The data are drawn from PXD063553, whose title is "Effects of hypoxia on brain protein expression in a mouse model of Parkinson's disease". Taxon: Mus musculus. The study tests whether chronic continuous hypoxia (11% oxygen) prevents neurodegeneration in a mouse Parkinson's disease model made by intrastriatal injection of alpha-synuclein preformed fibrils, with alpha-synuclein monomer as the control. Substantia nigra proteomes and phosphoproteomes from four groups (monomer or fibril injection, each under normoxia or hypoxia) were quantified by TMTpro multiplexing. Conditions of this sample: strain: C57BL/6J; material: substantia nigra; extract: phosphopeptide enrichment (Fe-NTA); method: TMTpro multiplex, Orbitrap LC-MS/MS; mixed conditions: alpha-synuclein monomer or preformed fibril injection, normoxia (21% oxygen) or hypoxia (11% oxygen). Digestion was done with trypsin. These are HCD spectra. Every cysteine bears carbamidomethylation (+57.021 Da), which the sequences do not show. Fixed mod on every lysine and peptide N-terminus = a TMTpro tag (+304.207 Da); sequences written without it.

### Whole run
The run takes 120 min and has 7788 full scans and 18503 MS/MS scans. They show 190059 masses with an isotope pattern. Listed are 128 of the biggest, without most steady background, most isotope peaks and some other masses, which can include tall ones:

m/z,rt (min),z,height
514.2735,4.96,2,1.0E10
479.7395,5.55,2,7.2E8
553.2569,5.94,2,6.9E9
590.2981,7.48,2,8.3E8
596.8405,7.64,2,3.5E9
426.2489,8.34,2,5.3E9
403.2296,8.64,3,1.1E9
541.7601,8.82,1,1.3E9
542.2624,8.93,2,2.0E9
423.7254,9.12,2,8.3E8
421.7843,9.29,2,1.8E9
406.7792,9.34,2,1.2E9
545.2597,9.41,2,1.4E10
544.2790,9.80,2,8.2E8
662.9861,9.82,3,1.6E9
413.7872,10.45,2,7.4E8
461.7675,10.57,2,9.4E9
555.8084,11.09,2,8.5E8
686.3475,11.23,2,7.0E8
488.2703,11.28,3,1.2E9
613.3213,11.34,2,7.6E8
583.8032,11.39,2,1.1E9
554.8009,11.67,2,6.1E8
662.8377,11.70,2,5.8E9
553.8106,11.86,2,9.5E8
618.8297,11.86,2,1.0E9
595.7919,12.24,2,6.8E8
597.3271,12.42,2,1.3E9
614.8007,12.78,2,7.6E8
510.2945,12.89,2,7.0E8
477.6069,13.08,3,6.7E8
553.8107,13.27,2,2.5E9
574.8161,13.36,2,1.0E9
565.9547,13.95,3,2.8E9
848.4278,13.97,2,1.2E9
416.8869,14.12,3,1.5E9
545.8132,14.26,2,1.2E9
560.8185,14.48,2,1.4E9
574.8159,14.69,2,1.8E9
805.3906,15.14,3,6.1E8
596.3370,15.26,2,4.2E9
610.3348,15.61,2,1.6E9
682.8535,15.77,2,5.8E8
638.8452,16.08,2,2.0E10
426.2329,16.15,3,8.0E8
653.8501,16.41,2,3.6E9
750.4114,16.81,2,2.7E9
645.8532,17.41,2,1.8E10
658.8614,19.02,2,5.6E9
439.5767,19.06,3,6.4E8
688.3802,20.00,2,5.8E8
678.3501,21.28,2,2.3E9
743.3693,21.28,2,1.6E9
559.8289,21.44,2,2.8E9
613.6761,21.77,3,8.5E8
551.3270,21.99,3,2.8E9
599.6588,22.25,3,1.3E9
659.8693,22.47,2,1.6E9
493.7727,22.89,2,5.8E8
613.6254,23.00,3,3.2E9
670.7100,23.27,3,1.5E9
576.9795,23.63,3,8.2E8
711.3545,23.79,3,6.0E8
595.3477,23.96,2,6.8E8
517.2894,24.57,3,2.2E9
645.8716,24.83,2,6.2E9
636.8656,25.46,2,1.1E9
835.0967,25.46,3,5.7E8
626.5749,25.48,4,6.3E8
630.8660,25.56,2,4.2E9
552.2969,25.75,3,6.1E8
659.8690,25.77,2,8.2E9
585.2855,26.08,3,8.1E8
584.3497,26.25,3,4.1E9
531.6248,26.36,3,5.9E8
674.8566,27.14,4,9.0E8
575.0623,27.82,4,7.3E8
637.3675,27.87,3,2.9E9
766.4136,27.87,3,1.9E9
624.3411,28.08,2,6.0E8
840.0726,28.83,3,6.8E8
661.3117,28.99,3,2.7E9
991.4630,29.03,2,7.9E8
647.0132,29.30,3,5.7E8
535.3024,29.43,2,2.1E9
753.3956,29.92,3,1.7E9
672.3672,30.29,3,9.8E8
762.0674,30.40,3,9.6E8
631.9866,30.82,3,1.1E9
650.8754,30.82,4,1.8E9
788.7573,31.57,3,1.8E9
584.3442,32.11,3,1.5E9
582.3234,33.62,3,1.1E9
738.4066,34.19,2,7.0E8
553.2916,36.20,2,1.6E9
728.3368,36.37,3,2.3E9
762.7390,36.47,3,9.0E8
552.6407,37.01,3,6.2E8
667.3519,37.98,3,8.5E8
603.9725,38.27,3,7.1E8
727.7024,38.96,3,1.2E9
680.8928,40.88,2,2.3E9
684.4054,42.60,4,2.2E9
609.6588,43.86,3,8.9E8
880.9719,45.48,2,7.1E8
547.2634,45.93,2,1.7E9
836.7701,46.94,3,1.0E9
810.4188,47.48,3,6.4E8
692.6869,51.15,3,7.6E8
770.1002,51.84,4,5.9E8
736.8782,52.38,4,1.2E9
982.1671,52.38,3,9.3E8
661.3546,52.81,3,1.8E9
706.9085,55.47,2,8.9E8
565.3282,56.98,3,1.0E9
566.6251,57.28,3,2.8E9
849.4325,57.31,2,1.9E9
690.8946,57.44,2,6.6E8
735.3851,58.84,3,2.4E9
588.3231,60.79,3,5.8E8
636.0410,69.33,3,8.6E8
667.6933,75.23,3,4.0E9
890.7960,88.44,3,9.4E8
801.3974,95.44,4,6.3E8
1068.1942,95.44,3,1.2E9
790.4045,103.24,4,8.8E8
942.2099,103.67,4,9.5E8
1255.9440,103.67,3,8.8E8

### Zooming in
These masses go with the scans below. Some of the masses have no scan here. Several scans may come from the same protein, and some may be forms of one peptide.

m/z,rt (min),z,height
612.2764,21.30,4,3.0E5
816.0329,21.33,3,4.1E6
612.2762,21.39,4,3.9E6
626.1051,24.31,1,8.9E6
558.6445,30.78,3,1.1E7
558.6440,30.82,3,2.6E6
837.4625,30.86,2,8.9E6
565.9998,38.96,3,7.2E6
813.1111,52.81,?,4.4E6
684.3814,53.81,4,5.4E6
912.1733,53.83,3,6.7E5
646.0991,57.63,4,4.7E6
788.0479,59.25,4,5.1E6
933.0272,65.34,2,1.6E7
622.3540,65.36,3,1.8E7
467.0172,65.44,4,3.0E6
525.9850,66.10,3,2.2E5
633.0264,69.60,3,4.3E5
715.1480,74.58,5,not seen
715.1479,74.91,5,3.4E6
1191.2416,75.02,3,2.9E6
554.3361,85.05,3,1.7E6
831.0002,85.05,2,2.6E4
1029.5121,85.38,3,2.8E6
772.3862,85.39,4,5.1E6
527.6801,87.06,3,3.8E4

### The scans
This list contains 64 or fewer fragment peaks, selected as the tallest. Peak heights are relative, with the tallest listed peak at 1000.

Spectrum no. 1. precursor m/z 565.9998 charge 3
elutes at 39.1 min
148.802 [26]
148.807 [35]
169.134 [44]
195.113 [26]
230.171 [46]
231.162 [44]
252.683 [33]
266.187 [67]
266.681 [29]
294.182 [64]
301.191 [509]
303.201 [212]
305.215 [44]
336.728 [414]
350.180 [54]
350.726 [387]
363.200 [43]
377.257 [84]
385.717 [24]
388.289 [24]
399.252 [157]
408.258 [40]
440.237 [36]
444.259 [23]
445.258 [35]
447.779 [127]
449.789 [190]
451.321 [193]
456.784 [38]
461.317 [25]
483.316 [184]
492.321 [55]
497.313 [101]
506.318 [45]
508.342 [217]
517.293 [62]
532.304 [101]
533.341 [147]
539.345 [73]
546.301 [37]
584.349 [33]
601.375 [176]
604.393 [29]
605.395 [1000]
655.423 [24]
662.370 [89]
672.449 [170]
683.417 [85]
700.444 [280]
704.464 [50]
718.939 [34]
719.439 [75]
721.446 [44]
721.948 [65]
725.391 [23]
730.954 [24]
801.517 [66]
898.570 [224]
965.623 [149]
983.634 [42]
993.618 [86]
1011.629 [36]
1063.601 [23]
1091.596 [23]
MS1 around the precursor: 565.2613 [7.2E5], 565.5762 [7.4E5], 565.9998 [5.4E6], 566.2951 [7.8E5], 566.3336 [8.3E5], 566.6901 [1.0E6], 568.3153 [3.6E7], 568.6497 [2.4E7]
What each peak is: 195.113 (internal PP), 231.162 (b1++), 266.681 (b2++), 294.182 (internal VPP), 301.191 (b3-H3PO4++), 303.201 (y3++), 305.215 (intact tag), 350.180 (b3++), 350.726 (b4-H3PO4++), 399.252 (b5-H3PO4++), 447.779 (b6-H3PO4++), 449.789 (y6++), 451.321 (y1+), 461.317 (b1+), 497.313 (b7-H3PO4++), 508.342 (y2+), 533.341 (precursor-H3PO4+++), 546.301 (b7++), 601.375 (b3-H3PO4+), 605.395 (y3+), 700.444 (b4-H3PO4+), 704.464 (y4+), 801.517 (y5+), 898.570 (y6+), 993.618 (b7-H3PO4+), 1063.601 (a7+), 1091.596 (b7+)
Interpretation: RAS(ph)VPPVPGK 0.99
Protein: Caskin-1 (Caskin1, Q6P9K8)

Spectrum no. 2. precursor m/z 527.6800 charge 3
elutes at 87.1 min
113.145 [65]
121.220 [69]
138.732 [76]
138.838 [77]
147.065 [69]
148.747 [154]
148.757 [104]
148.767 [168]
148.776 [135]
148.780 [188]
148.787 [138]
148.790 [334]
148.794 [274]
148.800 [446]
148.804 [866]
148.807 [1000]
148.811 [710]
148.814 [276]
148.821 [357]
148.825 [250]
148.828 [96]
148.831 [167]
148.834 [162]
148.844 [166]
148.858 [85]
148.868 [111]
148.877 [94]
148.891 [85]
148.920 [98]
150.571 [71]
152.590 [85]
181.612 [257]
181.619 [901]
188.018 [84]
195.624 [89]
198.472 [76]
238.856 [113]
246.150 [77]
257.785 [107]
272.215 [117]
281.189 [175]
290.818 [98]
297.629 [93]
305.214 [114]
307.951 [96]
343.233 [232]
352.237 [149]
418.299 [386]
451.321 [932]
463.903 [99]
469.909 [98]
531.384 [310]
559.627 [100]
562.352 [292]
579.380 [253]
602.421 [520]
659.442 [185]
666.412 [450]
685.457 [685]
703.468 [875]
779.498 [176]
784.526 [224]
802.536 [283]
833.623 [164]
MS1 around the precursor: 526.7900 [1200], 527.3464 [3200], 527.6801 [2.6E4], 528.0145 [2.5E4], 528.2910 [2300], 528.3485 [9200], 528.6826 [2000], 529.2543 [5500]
What each peak is: 305.214 (intact tag), 418.299 (b1+), 451.321 (y1+), 531.384 (b2+), 562.352 (y2-NH3+), 579.380 (y2+), 602.421 (b3+), 666.412 (y3+), 685.457 (b4-H2O+), 703.468 (b4+), 779.498 (y4+), 784.526 (b5-H2O+), 802.536 (b5+)
Interpretation: LLATVLSQK 0.99
Protein: Caskin-1 (Caskin1, Q6P9K8)

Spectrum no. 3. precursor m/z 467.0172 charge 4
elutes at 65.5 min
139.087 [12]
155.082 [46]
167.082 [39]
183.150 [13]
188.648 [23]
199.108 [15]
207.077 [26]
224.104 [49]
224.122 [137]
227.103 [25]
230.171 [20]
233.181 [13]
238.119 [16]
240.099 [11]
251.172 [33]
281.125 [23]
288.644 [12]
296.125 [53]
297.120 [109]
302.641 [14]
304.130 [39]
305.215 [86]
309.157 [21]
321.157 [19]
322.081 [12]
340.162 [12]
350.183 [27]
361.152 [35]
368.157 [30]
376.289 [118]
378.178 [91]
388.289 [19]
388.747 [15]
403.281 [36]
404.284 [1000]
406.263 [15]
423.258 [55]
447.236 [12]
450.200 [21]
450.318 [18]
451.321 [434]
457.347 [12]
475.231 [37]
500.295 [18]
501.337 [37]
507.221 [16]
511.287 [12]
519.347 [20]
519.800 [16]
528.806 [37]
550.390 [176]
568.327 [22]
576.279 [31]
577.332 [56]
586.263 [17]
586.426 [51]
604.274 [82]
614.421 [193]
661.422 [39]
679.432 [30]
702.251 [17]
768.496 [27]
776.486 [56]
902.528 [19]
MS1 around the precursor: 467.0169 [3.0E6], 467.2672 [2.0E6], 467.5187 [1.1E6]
What each peak is: 155.082 (internal PG), 199.108 (internal PE-CO), 227.103 (internal PE), 305.215 (intact tag), 309.157 (internal PGPG), 322.081 (internal PGS(ph)), 376.289 (a1+), 388.747 (y4++), 404.284 (b1+), 423.258 (y5-H3PO4++), 451.321 (y1+), 500.295 (y7-H3PO4++), 501.337 (b2+), 528.806 (y8-H3PO4++), 550.390 (y2+), 577.332 (y9-H3PO4++), 586.426 (a3+), 614.421 (b3+), 661.422 (y3-H2O+), 679.432 (y3+), 768.496 (b5+), 776.486 (y4+), 902.528 (y6-H3PO4+)
Interpretation: VPLPGPGS(ph)PEVK 0.99
Protein: Caskin-1 (Caskin1, Q6P9K8)

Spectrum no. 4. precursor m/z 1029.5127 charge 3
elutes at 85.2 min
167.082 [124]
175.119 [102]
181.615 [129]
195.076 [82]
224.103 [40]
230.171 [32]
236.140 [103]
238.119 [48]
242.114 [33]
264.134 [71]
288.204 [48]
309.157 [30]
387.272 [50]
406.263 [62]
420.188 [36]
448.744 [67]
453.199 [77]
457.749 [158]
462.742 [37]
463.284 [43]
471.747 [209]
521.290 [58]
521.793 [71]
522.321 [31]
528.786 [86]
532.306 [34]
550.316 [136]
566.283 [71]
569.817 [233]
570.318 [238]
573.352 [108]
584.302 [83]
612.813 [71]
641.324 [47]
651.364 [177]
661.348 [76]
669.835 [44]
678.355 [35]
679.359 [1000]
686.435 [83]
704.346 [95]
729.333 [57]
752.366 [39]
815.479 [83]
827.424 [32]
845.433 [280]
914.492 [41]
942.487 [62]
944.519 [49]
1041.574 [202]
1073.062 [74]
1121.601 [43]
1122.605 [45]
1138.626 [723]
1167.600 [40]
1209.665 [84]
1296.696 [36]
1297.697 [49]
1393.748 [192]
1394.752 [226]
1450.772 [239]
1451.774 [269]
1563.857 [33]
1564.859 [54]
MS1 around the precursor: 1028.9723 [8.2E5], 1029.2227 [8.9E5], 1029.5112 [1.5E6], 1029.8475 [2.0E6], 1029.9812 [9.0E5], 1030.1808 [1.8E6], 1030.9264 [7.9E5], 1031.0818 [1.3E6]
What each peak is: 175.119 (y1+), 224.103 (internal GPS-H2O), 242.114 (internal GPS), 288.204 (y2+), 387.272 (y3+), 406.263 (b1+), 453.199 (internal PPEE), 463.284 (b2+), 521.290 (y8++), 521.793 (y8++ 13C), 522.321 (a3+), 532.306 (b3-H2O+), 550.316 (b3+), 566.283 (internal PPEEI), 569.817 (y9++), 570.318 (y9++ 13C), 573.352 (y4+), 651.364 (a4+), 661.348 (b4-H2O+), 679.359 (b4+), 686.435 (y5+), 752.366 (internal PPEEIW), 815.479 (y6+), 845.433 (b6-H3PO4+), 942.487 (b7-H3PO4+), 944.519 (y7+), 1041.574 (y8+), 1121.601 (y9-NH3+), 1122.605 (y9-NH3+ 13C), 1138.626 (y9+), 1167.600 (b9-H3PO4+), 1209.665 (y10+), 1296.696 (y11+), 1297.697 (y11+ 13C), 1393.748 (y12+), 1394.752 (y12+ 13C), 1450.772 (y13+), 1451.774 (y13+ 13C), 1563.857 (y14+), 1564.859 (y14+ 13C)
Interpretation: TGSEPS(ph)PPQGGGSLGPSAPPEEIWVLR 0.99
Protein: Caskin-1 (Caskin1, Q6P9K8)

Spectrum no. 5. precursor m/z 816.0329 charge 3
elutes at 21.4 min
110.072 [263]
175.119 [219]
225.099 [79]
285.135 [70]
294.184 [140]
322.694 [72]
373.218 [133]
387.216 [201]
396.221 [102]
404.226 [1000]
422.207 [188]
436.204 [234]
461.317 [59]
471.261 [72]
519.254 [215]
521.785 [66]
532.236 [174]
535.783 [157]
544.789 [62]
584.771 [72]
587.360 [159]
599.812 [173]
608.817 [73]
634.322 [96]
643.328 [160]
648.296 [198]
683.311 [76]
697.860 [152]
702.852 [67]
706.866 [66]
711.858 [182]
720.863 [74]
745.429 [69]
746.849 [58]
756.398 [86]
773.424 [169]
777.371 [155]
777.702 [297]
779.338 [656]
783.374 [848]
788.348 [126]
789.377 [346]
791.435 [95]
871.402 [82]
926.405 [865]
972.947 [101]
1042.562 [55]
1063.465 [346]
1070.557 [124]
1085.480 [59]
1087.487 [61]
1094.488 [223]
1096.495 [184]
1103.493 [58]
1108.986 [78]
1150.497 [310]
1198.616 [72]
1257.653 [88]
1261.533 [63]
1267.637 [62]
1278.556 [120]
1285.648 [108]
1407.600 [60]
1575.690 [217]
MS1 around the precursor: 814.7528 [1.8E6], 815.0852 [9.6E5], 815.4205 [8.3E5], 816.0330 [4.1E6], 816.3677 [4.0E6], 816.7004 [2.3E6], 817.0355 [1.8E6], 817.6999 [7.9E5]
What each peak is: 110.072 (imm(H)), 175.119 (y1+), 225.099 (internal SH), 285.135 (internal HF), 294.184 (b3-H3PO4++), 322.694 (b4-H3PO4++), 387.216 (b5-H3PO4++), 404.226 (y4+), 436.204 (b5++), 461.317 (b1+), 471.261 (b7-H3PO4++), 519.254 (y5+), 532.236 (y9++), 535.783 (b8-H3PO4++), 584.771 (b8++), 587.360 (b3-H3PO4+), 599.812 (b9-H3PO4++), 643.328 (b10-H3PO4++), 648.296 (y6+), 683.311 (b10-H2O++), 711.858 (b11-H3PO4++), 773.424 (b5-H3PO4+), 779.338 (y7+), 783.374 (precursor-H3PO4+++), 788.348 (y14++), 871.402 (b5+), 926.405 (y8+), 972.947 (b15-H3PO4++), 1063.465 (y9+), 1070.557 (b8-H3PO4+), 1150.497 (y10+), 1198.616 (b9-H3PO4+), 1261.533 (y11-NH3+), 1278.556 (y11+), 1285.648 (b10-H3PO4+), 1407.600 (y12+), 1575.690 (y14+)
Interpretation: RGS(ph)GEPAEQSHFMEDGTAR 0.99
Protein: Caskin-1 (Caskin1, Q6P9K8)

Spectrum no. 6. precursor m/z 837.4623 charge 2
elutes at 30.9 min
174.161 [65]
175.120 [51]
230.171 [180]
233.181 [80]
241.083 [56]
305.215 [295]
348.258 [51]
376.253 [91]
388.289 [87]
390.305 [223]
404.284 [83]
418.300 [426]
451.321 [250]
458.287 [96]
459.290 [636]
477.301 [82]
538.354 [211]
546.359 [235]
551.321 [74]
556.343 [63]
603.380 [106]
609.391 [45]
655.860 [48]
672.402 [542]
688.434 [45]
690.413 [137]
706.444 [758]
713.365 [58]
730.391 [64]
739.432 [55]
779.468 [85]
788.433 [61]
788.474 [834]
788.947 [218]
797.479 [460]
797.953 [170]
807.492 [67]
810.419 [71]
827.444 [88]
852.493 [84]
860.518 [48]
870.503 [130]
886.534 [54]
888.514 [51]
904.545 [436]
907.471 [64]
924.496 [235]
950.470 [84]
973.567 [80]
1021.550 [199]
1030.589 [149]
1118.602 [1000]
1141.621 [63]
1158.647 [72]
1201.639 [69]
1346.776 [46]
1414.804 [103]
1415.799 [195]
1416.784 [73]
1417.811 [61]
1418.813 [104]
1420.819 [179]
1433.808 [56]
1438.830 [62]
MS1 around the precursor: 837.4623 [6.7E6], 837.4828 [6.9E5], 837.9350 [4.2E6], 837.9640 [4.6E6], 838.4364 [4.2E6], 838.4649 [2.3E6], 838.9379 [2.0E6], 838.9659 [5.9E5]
What each peak is: 305.215 (intact tag), 390.305 (a1+), 418.300 (b1+), 451.321 (y1+), 538.354 (y2+), 546.359 (b2+), 603.380 (b3+), 609.391 (y3+), 672.402 (b4-H3PO4+), 688.434 (y4-H2O+), 706.444 (y4+), 788.474 (precursor-H3PO4++), 807.492 (y5+), 870.503 (b6-H3PO4+), 886.534 (y6-H2O+), 904.545 (y6+), 950.470 (b6-H2O+), 973.567 (y7-H3PO4+), 1030.589 (y8-H3PO4+), 1158.647 (y9-H3PO4+)
Interpretation: IQGS(ph)PTPASK 0.99
Protein: Caskin-1 (Caskin1, Q6P9K8)

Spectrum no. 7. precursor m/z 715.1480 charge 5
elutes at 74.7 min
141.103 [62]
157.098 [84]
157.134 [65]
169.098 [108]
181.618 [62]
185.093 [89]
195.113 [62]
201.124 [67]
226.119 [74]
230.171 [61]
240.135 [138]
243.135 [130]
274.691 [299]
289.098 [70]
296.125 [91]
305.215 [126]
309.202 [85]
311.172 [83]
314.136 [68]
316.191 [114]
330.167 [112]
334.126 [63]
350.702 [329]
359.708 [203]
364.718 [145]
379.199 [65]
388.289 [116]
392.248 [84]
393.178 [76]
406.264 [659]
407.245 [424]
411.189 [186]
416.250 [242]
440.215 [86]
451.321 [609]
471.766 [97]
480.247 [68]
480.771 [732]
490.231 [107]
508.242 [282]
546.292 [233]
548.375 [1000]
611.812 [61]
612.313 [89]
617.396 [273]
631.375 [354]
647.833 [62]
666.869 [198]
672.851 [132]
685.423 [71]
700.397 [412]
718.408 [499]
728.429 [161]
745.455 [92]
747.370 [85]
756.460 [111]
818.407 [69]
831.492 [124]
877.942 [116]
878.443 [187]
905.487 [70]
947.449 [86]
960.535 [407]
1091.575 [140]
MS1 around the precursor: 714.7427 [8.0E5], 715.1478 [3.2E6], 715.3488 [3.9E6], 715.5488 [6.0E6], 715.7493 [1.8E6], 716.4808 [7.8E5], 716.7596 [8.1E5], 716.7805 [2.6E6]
What each peak is: 141.103 (internal PA-CO), 157.098 (internal SP-CO), 169.098 (internal PA), 185.093 (internal SP), 195.113 (internal PP), 201.124 (internal SL), 226.119 (internal PQ), 240.135 (internal PAA), 243.135 (internal LE), 274.691 (y2++), 289.098 (internal CQ), 296.125 (internal ESP-H2O), 305.215 (intact tag), 309.202 (y3-H3PO4++), 311.172 (internal PAAA), 314.136 (internal ESP), 330.167 (internal SLE), 334.126 (internal MMA), 379.199 (internal SPPP), 406.264 (b1+), 411.189 (internal ESPP), 440.215 (internal PAAAE), 451.321 (y1+), 508.242 (internal PPPSE), 548.375 (y2+), 617.396 (y3-H3PO4+), 631.375 (b3+), 672.851 (y10-H3PO4++), 700.397 (b4-H2O+), 718.408 (b4+), 745.455 (y4-H3PO4+), 831.492 (b5+), 877.942 (y14-H3PO4++), 878.443 (y14-H3PO4++ 13C), 905.487 (y5-H3PO4+), 960.535 (b6+), 1091.575 (b7+)
Interpretation: TPQSLEMMAIESPPPSEPAAAECQS(ph)PK 0.99
Protein: Caskin-1 (Caskin1, Q6P9K8)

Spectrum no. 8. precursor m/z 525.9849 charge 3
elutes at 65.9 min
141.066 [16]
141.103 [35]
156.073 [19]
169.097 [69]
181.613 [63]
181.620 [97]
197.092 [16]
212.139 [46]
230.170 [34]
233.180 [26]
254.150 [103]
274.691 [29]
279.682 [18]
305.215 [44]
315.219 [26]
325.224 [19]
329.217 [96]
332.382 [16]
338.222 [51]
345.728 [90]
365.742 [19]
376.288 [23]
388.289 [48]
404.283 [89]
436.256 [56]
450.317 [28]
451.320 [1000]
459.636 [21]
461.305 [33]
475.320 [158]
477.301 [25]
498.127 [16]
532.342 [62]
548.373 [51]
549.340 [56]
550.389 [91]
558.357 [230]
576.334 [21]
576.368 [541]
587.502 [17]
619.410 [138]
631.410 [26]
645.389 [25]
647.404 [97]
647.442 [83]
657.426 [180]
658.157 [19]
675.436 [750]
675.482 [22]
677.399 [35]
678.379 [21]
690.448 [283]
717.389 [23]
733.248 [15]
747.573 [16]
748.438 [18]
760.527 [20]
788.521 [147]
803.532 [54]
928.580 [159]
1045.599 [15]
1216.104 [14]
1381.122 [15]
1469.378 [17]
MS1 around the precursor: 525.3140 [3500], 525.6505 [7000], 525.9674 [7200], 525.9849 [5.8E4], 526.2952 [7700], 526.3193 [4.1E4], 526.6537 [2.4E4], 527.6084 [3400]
What each peak is: 305.215 (intact tag), 345.728 (y4-H3PO4++), 376.288 (a1+), 404.283 (b1+), 451.320 (y1+), 475.320 (b2+), 548.373 (a3+), 550.389 (y2+), 558.357 (b3-H2O+), 576.368 (b3+), 619.410 (y3-H3PO4+), 647.442 (a4+), 657.426 (b4-H2O+), 675.436 (b4+), 690.448 (y4-H3PO4+), 717.389 (y3+), 760.527 (a5+), 788.521 (b5+), 803.532 (y5-H3PO4+), 928.580 (b7-H3PO4+)
Interpretation: VATVLAS(ph)VK 0.99
Protein: Caskin-1 (Caskin1, Q6P9K8)

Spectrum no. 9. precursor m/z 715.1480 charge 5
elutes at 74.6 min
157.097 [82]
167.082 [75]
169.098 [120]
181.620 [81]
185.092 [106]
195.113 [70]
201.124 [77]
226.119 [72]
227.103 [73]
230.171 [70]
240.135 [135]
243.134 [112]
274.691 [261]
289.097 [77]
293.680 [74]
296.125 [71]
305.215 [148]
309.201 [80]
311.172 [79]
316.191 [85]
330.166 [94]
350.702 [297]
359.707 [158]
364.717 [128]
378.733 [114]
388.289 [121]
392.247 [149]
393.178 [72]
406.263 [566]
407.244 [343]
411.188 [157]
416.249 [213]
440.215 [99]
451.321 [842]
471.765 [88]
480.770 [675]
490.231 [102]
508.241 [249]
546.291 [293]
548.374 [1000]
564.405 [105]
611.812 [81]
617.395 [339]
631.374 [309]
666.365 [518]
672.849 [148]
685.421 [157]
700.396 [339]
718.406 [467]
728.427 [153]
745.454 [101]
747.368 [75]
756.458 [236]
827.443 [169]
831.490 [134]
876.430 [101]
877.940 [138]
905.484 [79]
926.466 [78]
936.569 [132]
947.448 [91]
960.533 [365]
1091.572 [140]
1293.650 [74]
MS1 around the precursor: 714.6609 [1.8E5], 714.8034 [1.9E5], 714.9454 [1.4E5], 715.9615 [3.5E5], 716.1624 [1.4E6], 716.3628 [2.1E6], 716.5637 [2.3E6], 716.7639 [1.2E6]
The same precursor as scan 7 and at about the same time. The peaks in common include that scan's b3+, b4+, b5+, b6+, b7+, y1+, y2+ and y2++.
What each peak is: 157.097 (internal SP-CO), 167.082 (internal SP-H2O), 169.098 (internal PA), 185.092 (internal SP), 195.113 (internal PP), 201.124 (internal SL), 226.119 (internal PQ), 227.103 (internal EP), 240.135 (internal PAA), 243.134 (internal LE), 274.691 (y2++), 289.097 (internal CQ), 305.215 (intact tag), 309.201 (y3-H3PO4++), 311.172 (internal PAAA), 330.166 (internal SLE), 406.263 (b1+), 411.188 (internal ESPP), 440.215 (internal PAAAE), 451.321 (y1+), 508.241 (internal PPPSE), 548.374 (y2+), 617.395 (y3-H3PO4+), 631.374 (b3+), 672.849 (y10-H3PO4++), 700.396 (b4-H2O+), 718.406 (b4+), 745.454 (y4-H3PO4+), 831.490 (b5+), 877.940 (y14-H3PO4++), 905.484 (y5-H3PO4+), 926.466 (y15-H3PO4++), 960.533 (b6+), 1091.572 (b7+), 1293.650 (b9+)
Interpretation: TPQSLEMMAIESPPPSEPAAAECQS(ph)PK 0.99
Protein: Caskin-1 (Caskin1, Q6P9K8)

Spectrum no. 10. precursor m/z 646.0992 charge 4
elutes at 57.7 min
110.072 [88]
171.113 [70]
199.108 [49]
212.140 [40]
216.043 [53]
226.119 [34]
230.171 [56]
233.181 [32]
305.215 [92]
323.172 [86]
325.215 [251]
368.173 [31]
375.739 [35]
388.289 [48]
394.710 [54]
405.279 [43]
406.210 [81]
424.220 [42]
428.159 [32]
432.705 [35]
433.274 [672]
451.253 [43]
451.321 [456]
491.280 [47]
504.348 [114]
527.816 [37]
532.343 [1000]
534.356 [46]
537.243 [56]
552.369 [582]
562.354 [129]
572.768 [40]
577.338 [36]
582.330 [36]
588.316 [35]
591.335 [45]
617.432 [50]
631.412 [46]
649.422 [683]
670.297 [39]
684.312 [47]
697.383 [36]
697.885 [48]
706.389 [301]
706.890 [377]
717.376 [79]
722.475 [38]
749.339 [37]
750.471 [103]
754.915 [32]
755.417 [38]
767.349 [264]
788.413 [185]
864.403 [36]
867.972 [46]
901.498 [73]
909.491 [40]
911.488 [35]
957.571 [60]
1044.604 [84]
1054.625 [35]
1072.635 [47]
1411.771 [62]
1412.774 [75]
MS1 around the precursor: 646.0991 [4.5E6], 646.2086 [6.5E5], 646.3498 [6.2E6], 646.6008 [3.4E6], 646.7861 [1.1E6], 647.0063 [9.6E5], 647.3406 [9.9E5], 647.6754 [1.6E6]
What each peak is: 110.072 (imm(H)), 171.113 (internal TP-CO), 199.108 (internal TP), 226.119 (internal PQ), 305.215 (intact tag), 323.172 (internal PPQ), 325.215 (y3++), 375.739 (y4++), 405.279 (a1+), 424.220 (internal PPQT), 433.274 (b1+), 451.321 (y1+), 504.348 (a2+), 527.816 (y7-H2O++), 532.343 (b2+), 534.356 (y2-H2O+), 537.243 (internal PSGASH), 552.369 (y2+), 582.330 (b9-H2O++), 591.335 (b9++), 617.432 (a3+), 631.412 (y3-H2O+), 649.422 (y3+), 706.389 (b11-H3PO4++), 706.890 (b11-H3PO4++ 13C), 750.471 (y4+), 754.915 (b12-H3PO4++), 755.417 (b12-H3PO4++ 13C), 957.571 (b7+), 1044.604 (b8+), 1054.625 (y7-H2O+), 1072.635 (y7+), 1411.771 (b11-H3PO4+), 1412.774 (b11-H3PO4+ 13C)
Interpretation: QVLPSGASHFT(ph)PPQTPTK 0.95
Protein: Caskin-1 (Caskin1, Q6P9K8)

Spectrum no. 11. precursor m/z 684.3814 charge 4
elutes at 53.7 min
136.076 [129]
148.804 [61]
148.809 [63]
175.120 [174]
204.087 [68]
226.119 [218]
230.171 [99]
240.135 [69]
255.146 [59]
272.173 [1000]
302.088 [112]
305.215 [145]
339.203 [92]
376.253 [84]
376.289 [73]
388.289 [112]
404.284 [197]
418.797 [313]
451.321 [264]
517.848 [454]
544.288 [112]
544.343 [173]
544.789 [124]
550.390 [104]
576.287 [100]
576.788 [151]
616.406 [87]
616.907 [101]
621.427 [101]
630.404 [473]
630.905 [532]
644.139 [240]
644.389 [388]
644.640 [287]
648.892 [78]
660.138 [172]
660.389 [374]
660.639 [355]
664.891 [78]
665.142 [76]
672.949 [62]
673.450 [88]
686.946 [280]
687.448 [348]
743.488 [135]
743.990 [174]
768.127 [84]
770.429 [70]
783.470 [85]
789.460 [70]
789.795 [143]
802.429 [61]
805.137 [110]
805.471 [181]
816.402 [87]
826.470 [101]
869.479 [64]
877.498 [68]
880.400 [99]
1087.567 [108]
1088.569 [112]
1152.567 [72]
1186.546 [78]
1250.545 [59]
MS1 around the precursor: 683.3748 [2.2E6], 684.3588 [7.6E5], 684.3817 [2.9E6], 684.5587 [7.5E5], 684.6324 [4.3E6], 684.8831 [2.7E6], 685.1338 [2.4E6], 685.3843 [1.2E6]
What each peak is: 175.120 (y1+), 255.146 (y2-NH3+), 272.173 (y2+), 305.215 (intact tag), 339.203 (internal PQL), 376.289 (a1+), 404.284 (b1+), 418.797 (b2++), 517.848 (b4++), 576.287 (y10-H3PO4++), 630.404 (b6++), 630.905 (b6++ 13C), 686.946 (b7++), 687.448 (b7++ 13C), 743.488 (b8++), 743.990 (b8++ 13C)
Interpretation: VKPTPQLLPPTDRPM(ox)S(ph)PR 0.85; else none of these 0.15
Protein: Caskin-1 (Caskin1, Q6P9K8)

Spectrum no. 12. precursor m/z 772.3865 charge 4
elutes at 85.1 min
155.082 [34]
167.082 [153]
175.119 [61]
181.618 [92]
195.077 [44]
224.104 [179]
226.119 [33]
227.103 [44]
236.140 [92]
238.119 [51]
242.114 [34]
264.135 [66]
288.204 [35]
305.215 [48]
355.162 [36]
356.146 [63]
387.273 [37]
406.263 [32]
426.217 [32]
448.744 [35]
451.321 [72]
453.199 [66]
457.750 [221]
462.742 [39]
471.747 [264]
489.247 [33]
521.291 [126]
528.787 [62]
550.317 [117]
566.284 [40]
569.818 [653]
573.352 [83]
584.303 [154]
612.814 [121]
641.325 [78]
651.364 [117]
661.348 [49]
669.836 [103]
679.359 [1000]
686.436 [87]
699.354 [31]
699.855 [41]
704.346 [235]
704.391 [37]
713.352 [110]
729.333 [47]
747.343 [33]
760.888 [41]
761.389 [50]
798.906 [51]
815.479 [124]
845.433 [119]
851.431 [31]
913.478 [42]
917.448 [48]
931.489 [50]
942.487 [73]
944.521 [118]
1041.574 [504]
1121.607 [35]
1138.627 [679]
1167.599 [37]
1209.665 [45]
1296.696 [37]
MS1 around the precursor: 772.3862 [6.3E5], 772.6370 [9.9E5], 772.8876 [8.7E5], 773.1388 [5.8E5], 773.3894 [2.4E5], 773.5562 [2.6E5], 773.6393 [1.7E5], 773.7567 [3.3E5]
The same neutral mass as scan 4, in a different charge state and at about the same time. Recurring here: that scan's y6+, y7+, y8+, y8++, y9+, y9++, y10+ and y11+.
What each peak is: 155.082 (internal GP), 175.119 (y1+), 224.104 (internal GPS-H2O), 226.119 (internal PQ), 227.103 (internal EP), 242.114 (internal GPS), 288.204 (y2+), 305.215 (intact tag), 356.146 (internal PEE), 387.273 (y3+), 406.263 (b1+), 453.199 (internal PPEE), 521.291 (y8++), 550.317 (b3+), 566.284 (internal PPEEI), 569.818 (y9++), 573.352 (y4+), 651.364 (a4+), 661.348 (b4-H2O+), 679.359 (b4+), 686.436 (y5+), 815.479 (y6+), 845.433 (b6-H3PO4+), 942.487 (b7-H3PO4+), 944.521 (y7+), 1041.574 (y8+), 1121.607 (y9-NH3+), 1138.627 (y9+), 1167.599 (b9-H3PO4+), 1209.665 (y10+), 1296.696 (y11+)
Interpretation: TGSEPS(ph)PPQGGGSLGPSAPPEEIWVLR 0.99
Protein: Caskin-1 (Caskin1, Q6P9K8)

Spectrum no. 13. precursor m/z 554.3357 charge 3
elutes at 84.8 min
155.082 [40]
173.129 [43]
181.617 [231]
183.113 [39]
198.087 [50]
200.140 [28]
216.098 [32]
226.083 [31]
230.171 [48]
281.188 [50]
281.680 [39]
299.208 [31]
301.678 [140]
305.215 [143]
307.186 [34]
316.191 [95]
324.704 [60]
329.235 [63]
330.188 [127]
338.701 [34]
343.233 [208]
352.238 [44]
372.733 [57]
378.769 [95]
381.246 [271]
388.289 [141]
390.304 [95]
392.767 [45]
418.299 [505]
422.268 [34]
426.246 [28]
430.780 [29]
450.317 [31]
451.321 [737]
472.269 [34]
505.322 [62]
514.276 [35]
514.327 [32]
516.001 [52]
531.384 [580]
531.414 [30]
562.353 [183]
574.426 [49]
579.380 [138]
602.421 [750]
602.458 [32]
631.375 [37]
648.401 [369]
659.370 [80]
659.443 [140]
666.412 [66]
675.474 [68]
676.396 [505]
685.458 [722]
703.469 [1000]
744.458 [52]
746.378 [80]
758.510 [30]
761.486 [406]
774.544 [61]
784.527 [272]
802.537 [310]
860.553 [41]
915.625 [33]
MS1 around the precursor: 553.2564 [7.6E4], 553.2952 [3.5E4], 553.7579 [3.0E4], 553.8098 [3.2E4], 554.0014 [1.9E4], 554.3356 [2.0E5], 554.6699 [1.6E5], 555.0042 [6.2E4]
Compared with scan 2, this peptide measures about 79.97 Da heavier. Recurring here: that scan's b1+, b2+, b3+, b4+, b5+, y1+ and y2+. Shifted by that mass: scan 2's y3+ to 746.378.
What each peak is: 281.680 (y2-NH3++), 305.215 (intact tag), 324.704 (y3-H3PO4++), 381.246 (y4-H3PO4++), 390.304 (a1+), 418.299 (b1+), 430.780 (y5-H3PO4++), 451.321 (y1+), 531.384 (b2+), 562.353 (y2-NH3+), 574.426 (a3+), 579.380 (y2+), 602.421 (b3+), 648.401 (y3-H3PO4+), 675.474 (a4+), 685.458 (b4-H2O+), 703.469 (b4+), 746.378 (y3+), 761.486 (y4-H3PO4+), 774.544 (a5+), 784.527 (b5-H2O+), 802.537 (b5+), 860.553 (y5-H3PO4+), 915.625 (b6+)
Interpretation: LLATVLS(ph)QK 0.99
Protein: Caskin-1 (Caskin1, Q6P9K8)

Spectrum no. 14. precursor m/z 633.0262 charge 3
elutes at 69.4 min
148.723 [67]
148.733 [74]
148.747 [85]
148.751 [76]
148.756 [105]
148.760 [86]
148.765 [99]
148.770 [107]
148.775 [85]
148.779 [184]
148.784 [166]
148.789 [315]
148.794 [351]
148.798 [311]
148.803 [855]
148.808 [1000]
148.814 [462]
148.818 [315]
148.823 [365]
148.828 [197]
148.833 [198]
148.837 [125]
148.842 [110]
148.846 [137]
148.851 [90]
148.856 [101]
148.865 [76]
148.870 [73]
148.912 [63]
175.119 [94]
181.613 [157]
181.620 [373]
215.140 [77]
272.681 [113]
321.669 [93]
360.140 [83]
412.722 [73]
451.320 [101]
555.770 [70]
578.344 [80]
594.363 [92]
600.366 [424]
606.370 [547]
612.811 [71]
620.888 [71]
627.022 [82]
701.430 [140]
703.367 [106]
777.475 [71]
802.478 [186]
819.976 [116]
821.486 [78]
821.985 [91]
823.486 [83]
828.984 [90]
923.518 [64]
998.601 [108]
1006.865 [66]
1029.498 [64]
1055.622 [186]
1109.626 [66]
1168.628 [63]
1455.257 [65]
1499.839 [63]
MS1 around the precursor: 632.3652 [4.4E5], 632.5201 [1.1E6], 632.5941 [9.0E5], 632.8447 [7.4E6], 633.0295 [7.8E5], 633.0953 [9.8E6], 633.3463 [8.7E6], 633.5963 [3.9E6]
What each peak is: 175.119 (y1+), 272.681 (b2-H3PO4++), 321.669 (b2++), 412.722 (b4-H2O++), 578.344 (b9-H3PO4++), 600.366 (precursor-H3PO4+++), 627.022 (precursor-H2O+++), 701.430 (y7+), 777.475 (b13-H3PO4++), 802.478 (y8+), 998.601 (y10+), 1055.622 (y11+)
Interpretation: RT(ph)LSGPVTGLLATAR 0.75; else RTLS(ph)GPVTGLLATAR 0.25
Same sequence; the site is what is uncertain.
Protein: Caskin-1 (Caskin1, Q6P9K8)

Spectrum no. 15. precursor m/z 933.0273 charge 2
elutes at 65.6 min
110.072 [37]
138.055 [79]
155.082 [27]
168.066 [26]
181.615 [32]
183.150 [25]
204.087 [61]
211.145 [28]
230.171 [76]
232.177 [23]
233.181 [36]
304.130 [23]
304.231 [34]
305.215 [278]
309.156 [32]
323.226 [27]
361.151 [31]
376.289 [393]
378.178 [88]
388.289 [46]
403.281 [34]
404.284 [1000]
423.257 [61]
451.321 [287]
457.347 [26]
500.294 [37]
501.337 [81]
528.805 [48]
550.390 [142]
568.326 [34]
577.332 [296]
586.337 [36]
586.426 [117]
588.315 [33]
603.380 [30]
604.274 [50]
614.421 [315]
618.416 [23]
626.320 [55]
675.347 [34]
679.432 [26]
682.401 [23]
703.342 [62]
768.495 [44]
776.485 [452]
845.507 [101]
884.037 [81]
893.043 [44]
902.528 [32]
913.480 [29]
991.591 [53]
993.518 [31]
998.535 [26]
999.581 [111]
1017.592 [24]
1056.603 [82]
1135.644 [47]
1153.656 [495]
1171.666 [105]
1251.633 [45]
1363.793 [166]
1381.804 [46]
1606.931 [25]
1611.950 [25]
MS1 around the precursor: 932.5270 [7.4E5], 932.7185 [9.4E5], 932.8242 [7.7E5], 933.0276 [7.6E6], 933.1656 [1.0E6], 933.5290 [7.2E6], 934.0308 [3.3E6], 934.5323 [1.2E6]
The same neutral mass as scan 3, in a different charge state and at about the same time. Shared peaks include that scan's b1+, b2+, b3+, b5+, y1+, y2+, y3+ and y4+.
What each peak is: 155.082 (internal PG), 183.150 (internal PL-CO), 211.145 (internal PL), 305.215 (intact tag), 309.156 (internal PGPG), 376.289 (a1+), 404.284 (b1+), 451.321 (y1+), 500.294 (y7-H3PO4++), 501.337 (b2+), 528.805 (y8-H3PO4++), 550.390 (y2+), 577.332 (y9-H3PO4++), 586.426 (a3+), 614.421 (b3+), 626.320 (y9++), 679.432 (y3+), 682.401 (y11-H3PO4++), 768.495 (b5+), 776.485 (y4+), 845.507 (y5-H3PO4+), 884.037 (precursor-H3PO4++), 902.528 (y6-H3PO4+), 991.591 (b8-H3PO4+), 999.581 (y7-H3PO4+), 1056.603 (y8-H3PO4+), 1153.656 (y9-H3PO4+), 1251.633 (y9+), 1363.793 (y11-H3PO4+)
Interpretation: VPLPGPGS(ph)PEVK 0.99
Protein: Caskin-1 (Caskin1, Q6P9K8)

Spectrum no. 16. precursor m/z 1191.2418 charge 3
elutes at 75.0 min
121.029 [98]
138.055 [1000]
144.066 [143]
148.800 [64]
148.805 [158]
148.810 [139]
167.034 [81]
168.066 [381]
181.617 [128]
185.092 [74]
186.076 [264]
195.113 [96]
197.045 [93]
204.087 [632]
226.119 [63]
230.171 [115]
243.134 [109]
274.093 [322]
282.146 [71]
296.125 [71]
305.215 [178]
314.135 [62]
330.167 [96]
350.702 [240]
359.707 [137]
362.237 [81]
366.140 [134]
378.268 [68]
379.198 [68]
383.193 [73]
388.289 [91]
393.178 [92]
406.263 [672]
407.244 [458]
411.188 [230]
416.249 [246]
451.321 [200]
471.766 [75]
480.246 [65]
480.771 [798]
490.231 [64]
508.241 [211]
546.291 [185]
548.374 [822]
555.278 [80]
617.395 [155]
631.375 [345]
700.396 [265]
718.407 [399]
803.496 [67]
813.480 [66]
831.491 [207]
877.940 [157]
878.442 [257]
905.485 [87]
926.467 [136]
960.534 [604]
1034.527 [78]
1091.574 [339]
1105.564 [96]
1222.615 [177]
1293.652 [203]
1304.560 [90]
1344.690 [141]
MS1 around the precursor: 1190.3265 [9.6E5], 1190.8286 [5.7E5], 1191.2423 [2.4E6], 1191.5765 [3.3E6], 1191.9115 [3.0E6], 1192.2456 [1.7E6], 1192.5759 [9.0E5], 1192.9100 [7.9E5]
The same neutral mass as scan 7, in a different charge state and at about the same time. Shared peaks include that scan's b1+, b3+, b4+, b5+, b6+, b7+, y1+ and y2+.
What each peak is: 282.146 (internal SPP), 296.125 (internal ESP-H2O), 305.215 (intact tag), 314.135 (internal ESP), 330.167 (internal SLE), 378.268 (a1+), 379.198 (internal SPPP), 406.263 (b1+), 411.188 (internal ESPP), 451.321 (y1+), 508.241 (internal PPPSE), 548.374 (y2+), 555.278 (internal PQSLE), 617.395 (y3-H3PO4+), 631.375 (b3+), 700.396 (b4-H2O+), 718.407 (b4+), 803.496 (a5+), 813.480 (b5-H2O+), 831.491 (b5+), 877.940 (y14-H3PO4++), 878.442 (y14-H3PO4++ 13C), 905.485 (y5-H3PO4+), 926.467 (y15-H3PO4++), 960.534 (b6+), 1034.527 (y6-H3PO4+), 1091.574 (b7+), 1105.564 (y7-H3PO4+), 1222.615 (b8+), 1293.652 (b9+), 1344.690 (y10-H3PO4+)
Interpretation: TPQSLEMMAIESPPPSEPAAAECQS(ph)PK 0.99
Protein: Caskin-1 (Caskin1, Q6P9K8)

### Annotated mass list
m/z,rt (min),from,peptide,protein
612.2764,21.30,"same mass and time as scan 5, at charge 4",RGS(ph)GEPAEQSHFMEDGTAR,Caskin1
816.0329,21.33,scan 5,RGS(ph)GEPAEQSHFMEDGTAR,Caskin1
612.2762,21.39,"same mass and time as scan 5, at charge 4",RGS(ph)GEPAEQSHFMEDGTAR,Caskin1
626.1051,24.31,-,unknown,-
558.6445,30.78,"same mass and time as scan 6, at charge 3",IQGS(ph)PTPASK,Caskin1
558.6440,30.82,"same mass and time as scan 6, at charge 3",IQGS(ph)PTPASK,Caskin1
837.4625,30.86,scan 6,IQGS(ph)PTPASK,Caskin1
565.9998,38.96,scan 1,RAS(ph)VPPVPGK,Caskin1
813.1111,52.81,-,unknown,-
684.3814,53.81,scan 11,VKPTPQLLPPTDRPM(ox)S(ph)PR,Caskin1
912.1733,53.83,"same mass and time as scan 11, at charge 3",VKPTPQLLPPTDRPM(ox)S(ph)PR,Caskin1
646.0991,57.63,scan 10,QVLPSGASHFT(ph)PPQTPTK,Caskin1
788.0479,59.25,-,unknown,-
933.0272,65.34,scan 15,VPLPGPGS(ph)PEVK,Caskin1
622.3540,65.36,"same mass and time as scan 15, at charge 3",VPLPGPGS(ph)PEVK,Caskin1
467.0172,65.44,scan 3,VPLPGPGS(ph)PEVK,Caskin1
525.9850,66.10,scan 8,VATVLAS(ph)VK,Caskin1
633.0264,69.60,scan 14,RT(ph)LSGPVTGLLATAR (site uncertain),Caskin1
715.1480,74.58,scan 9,TPQSLEMMAIESPPPSEPAAAECQS(ph)PK,Caskin1
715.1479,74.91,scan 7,TPQSLEMMAIESPPPSEPAAAECQS(ph)PK,Caskin1
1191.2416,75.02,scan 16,TPQSLEMMAIESPPPSEPAAAECQS(ph)PK,Caskin1
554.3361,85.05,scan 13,LLATVLS(ph)QK,Caskin1
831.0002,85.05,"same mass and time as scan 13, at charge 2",LLATVLS(ph)QK,Caskin1
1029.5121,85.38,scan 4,TGSEPS(ph)PPQGGGSLGPSAPPEEIWVLR,Caskin1
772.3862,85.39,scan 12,TGSEPS(ph)PPQGGGSLGPSAPPEEIWVLR,Caskin1
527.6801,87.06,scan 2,LLATVLSQK,Caskin1

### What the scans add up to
- Scans 1, 2, 3, 4, 5, 6, 7, 8, 9, 10, 11, 12, 13, 14, 15 and 16: 11 peptides of Caskin-1 (Caskin1, Q6P9K8). These scans cover residues 353-379, 414-422, 626-652, 757-766, 769-786, 806-823, 1042-1050, 1066-1099, 1241-1250 and 1252-1263 of its 1431 residues.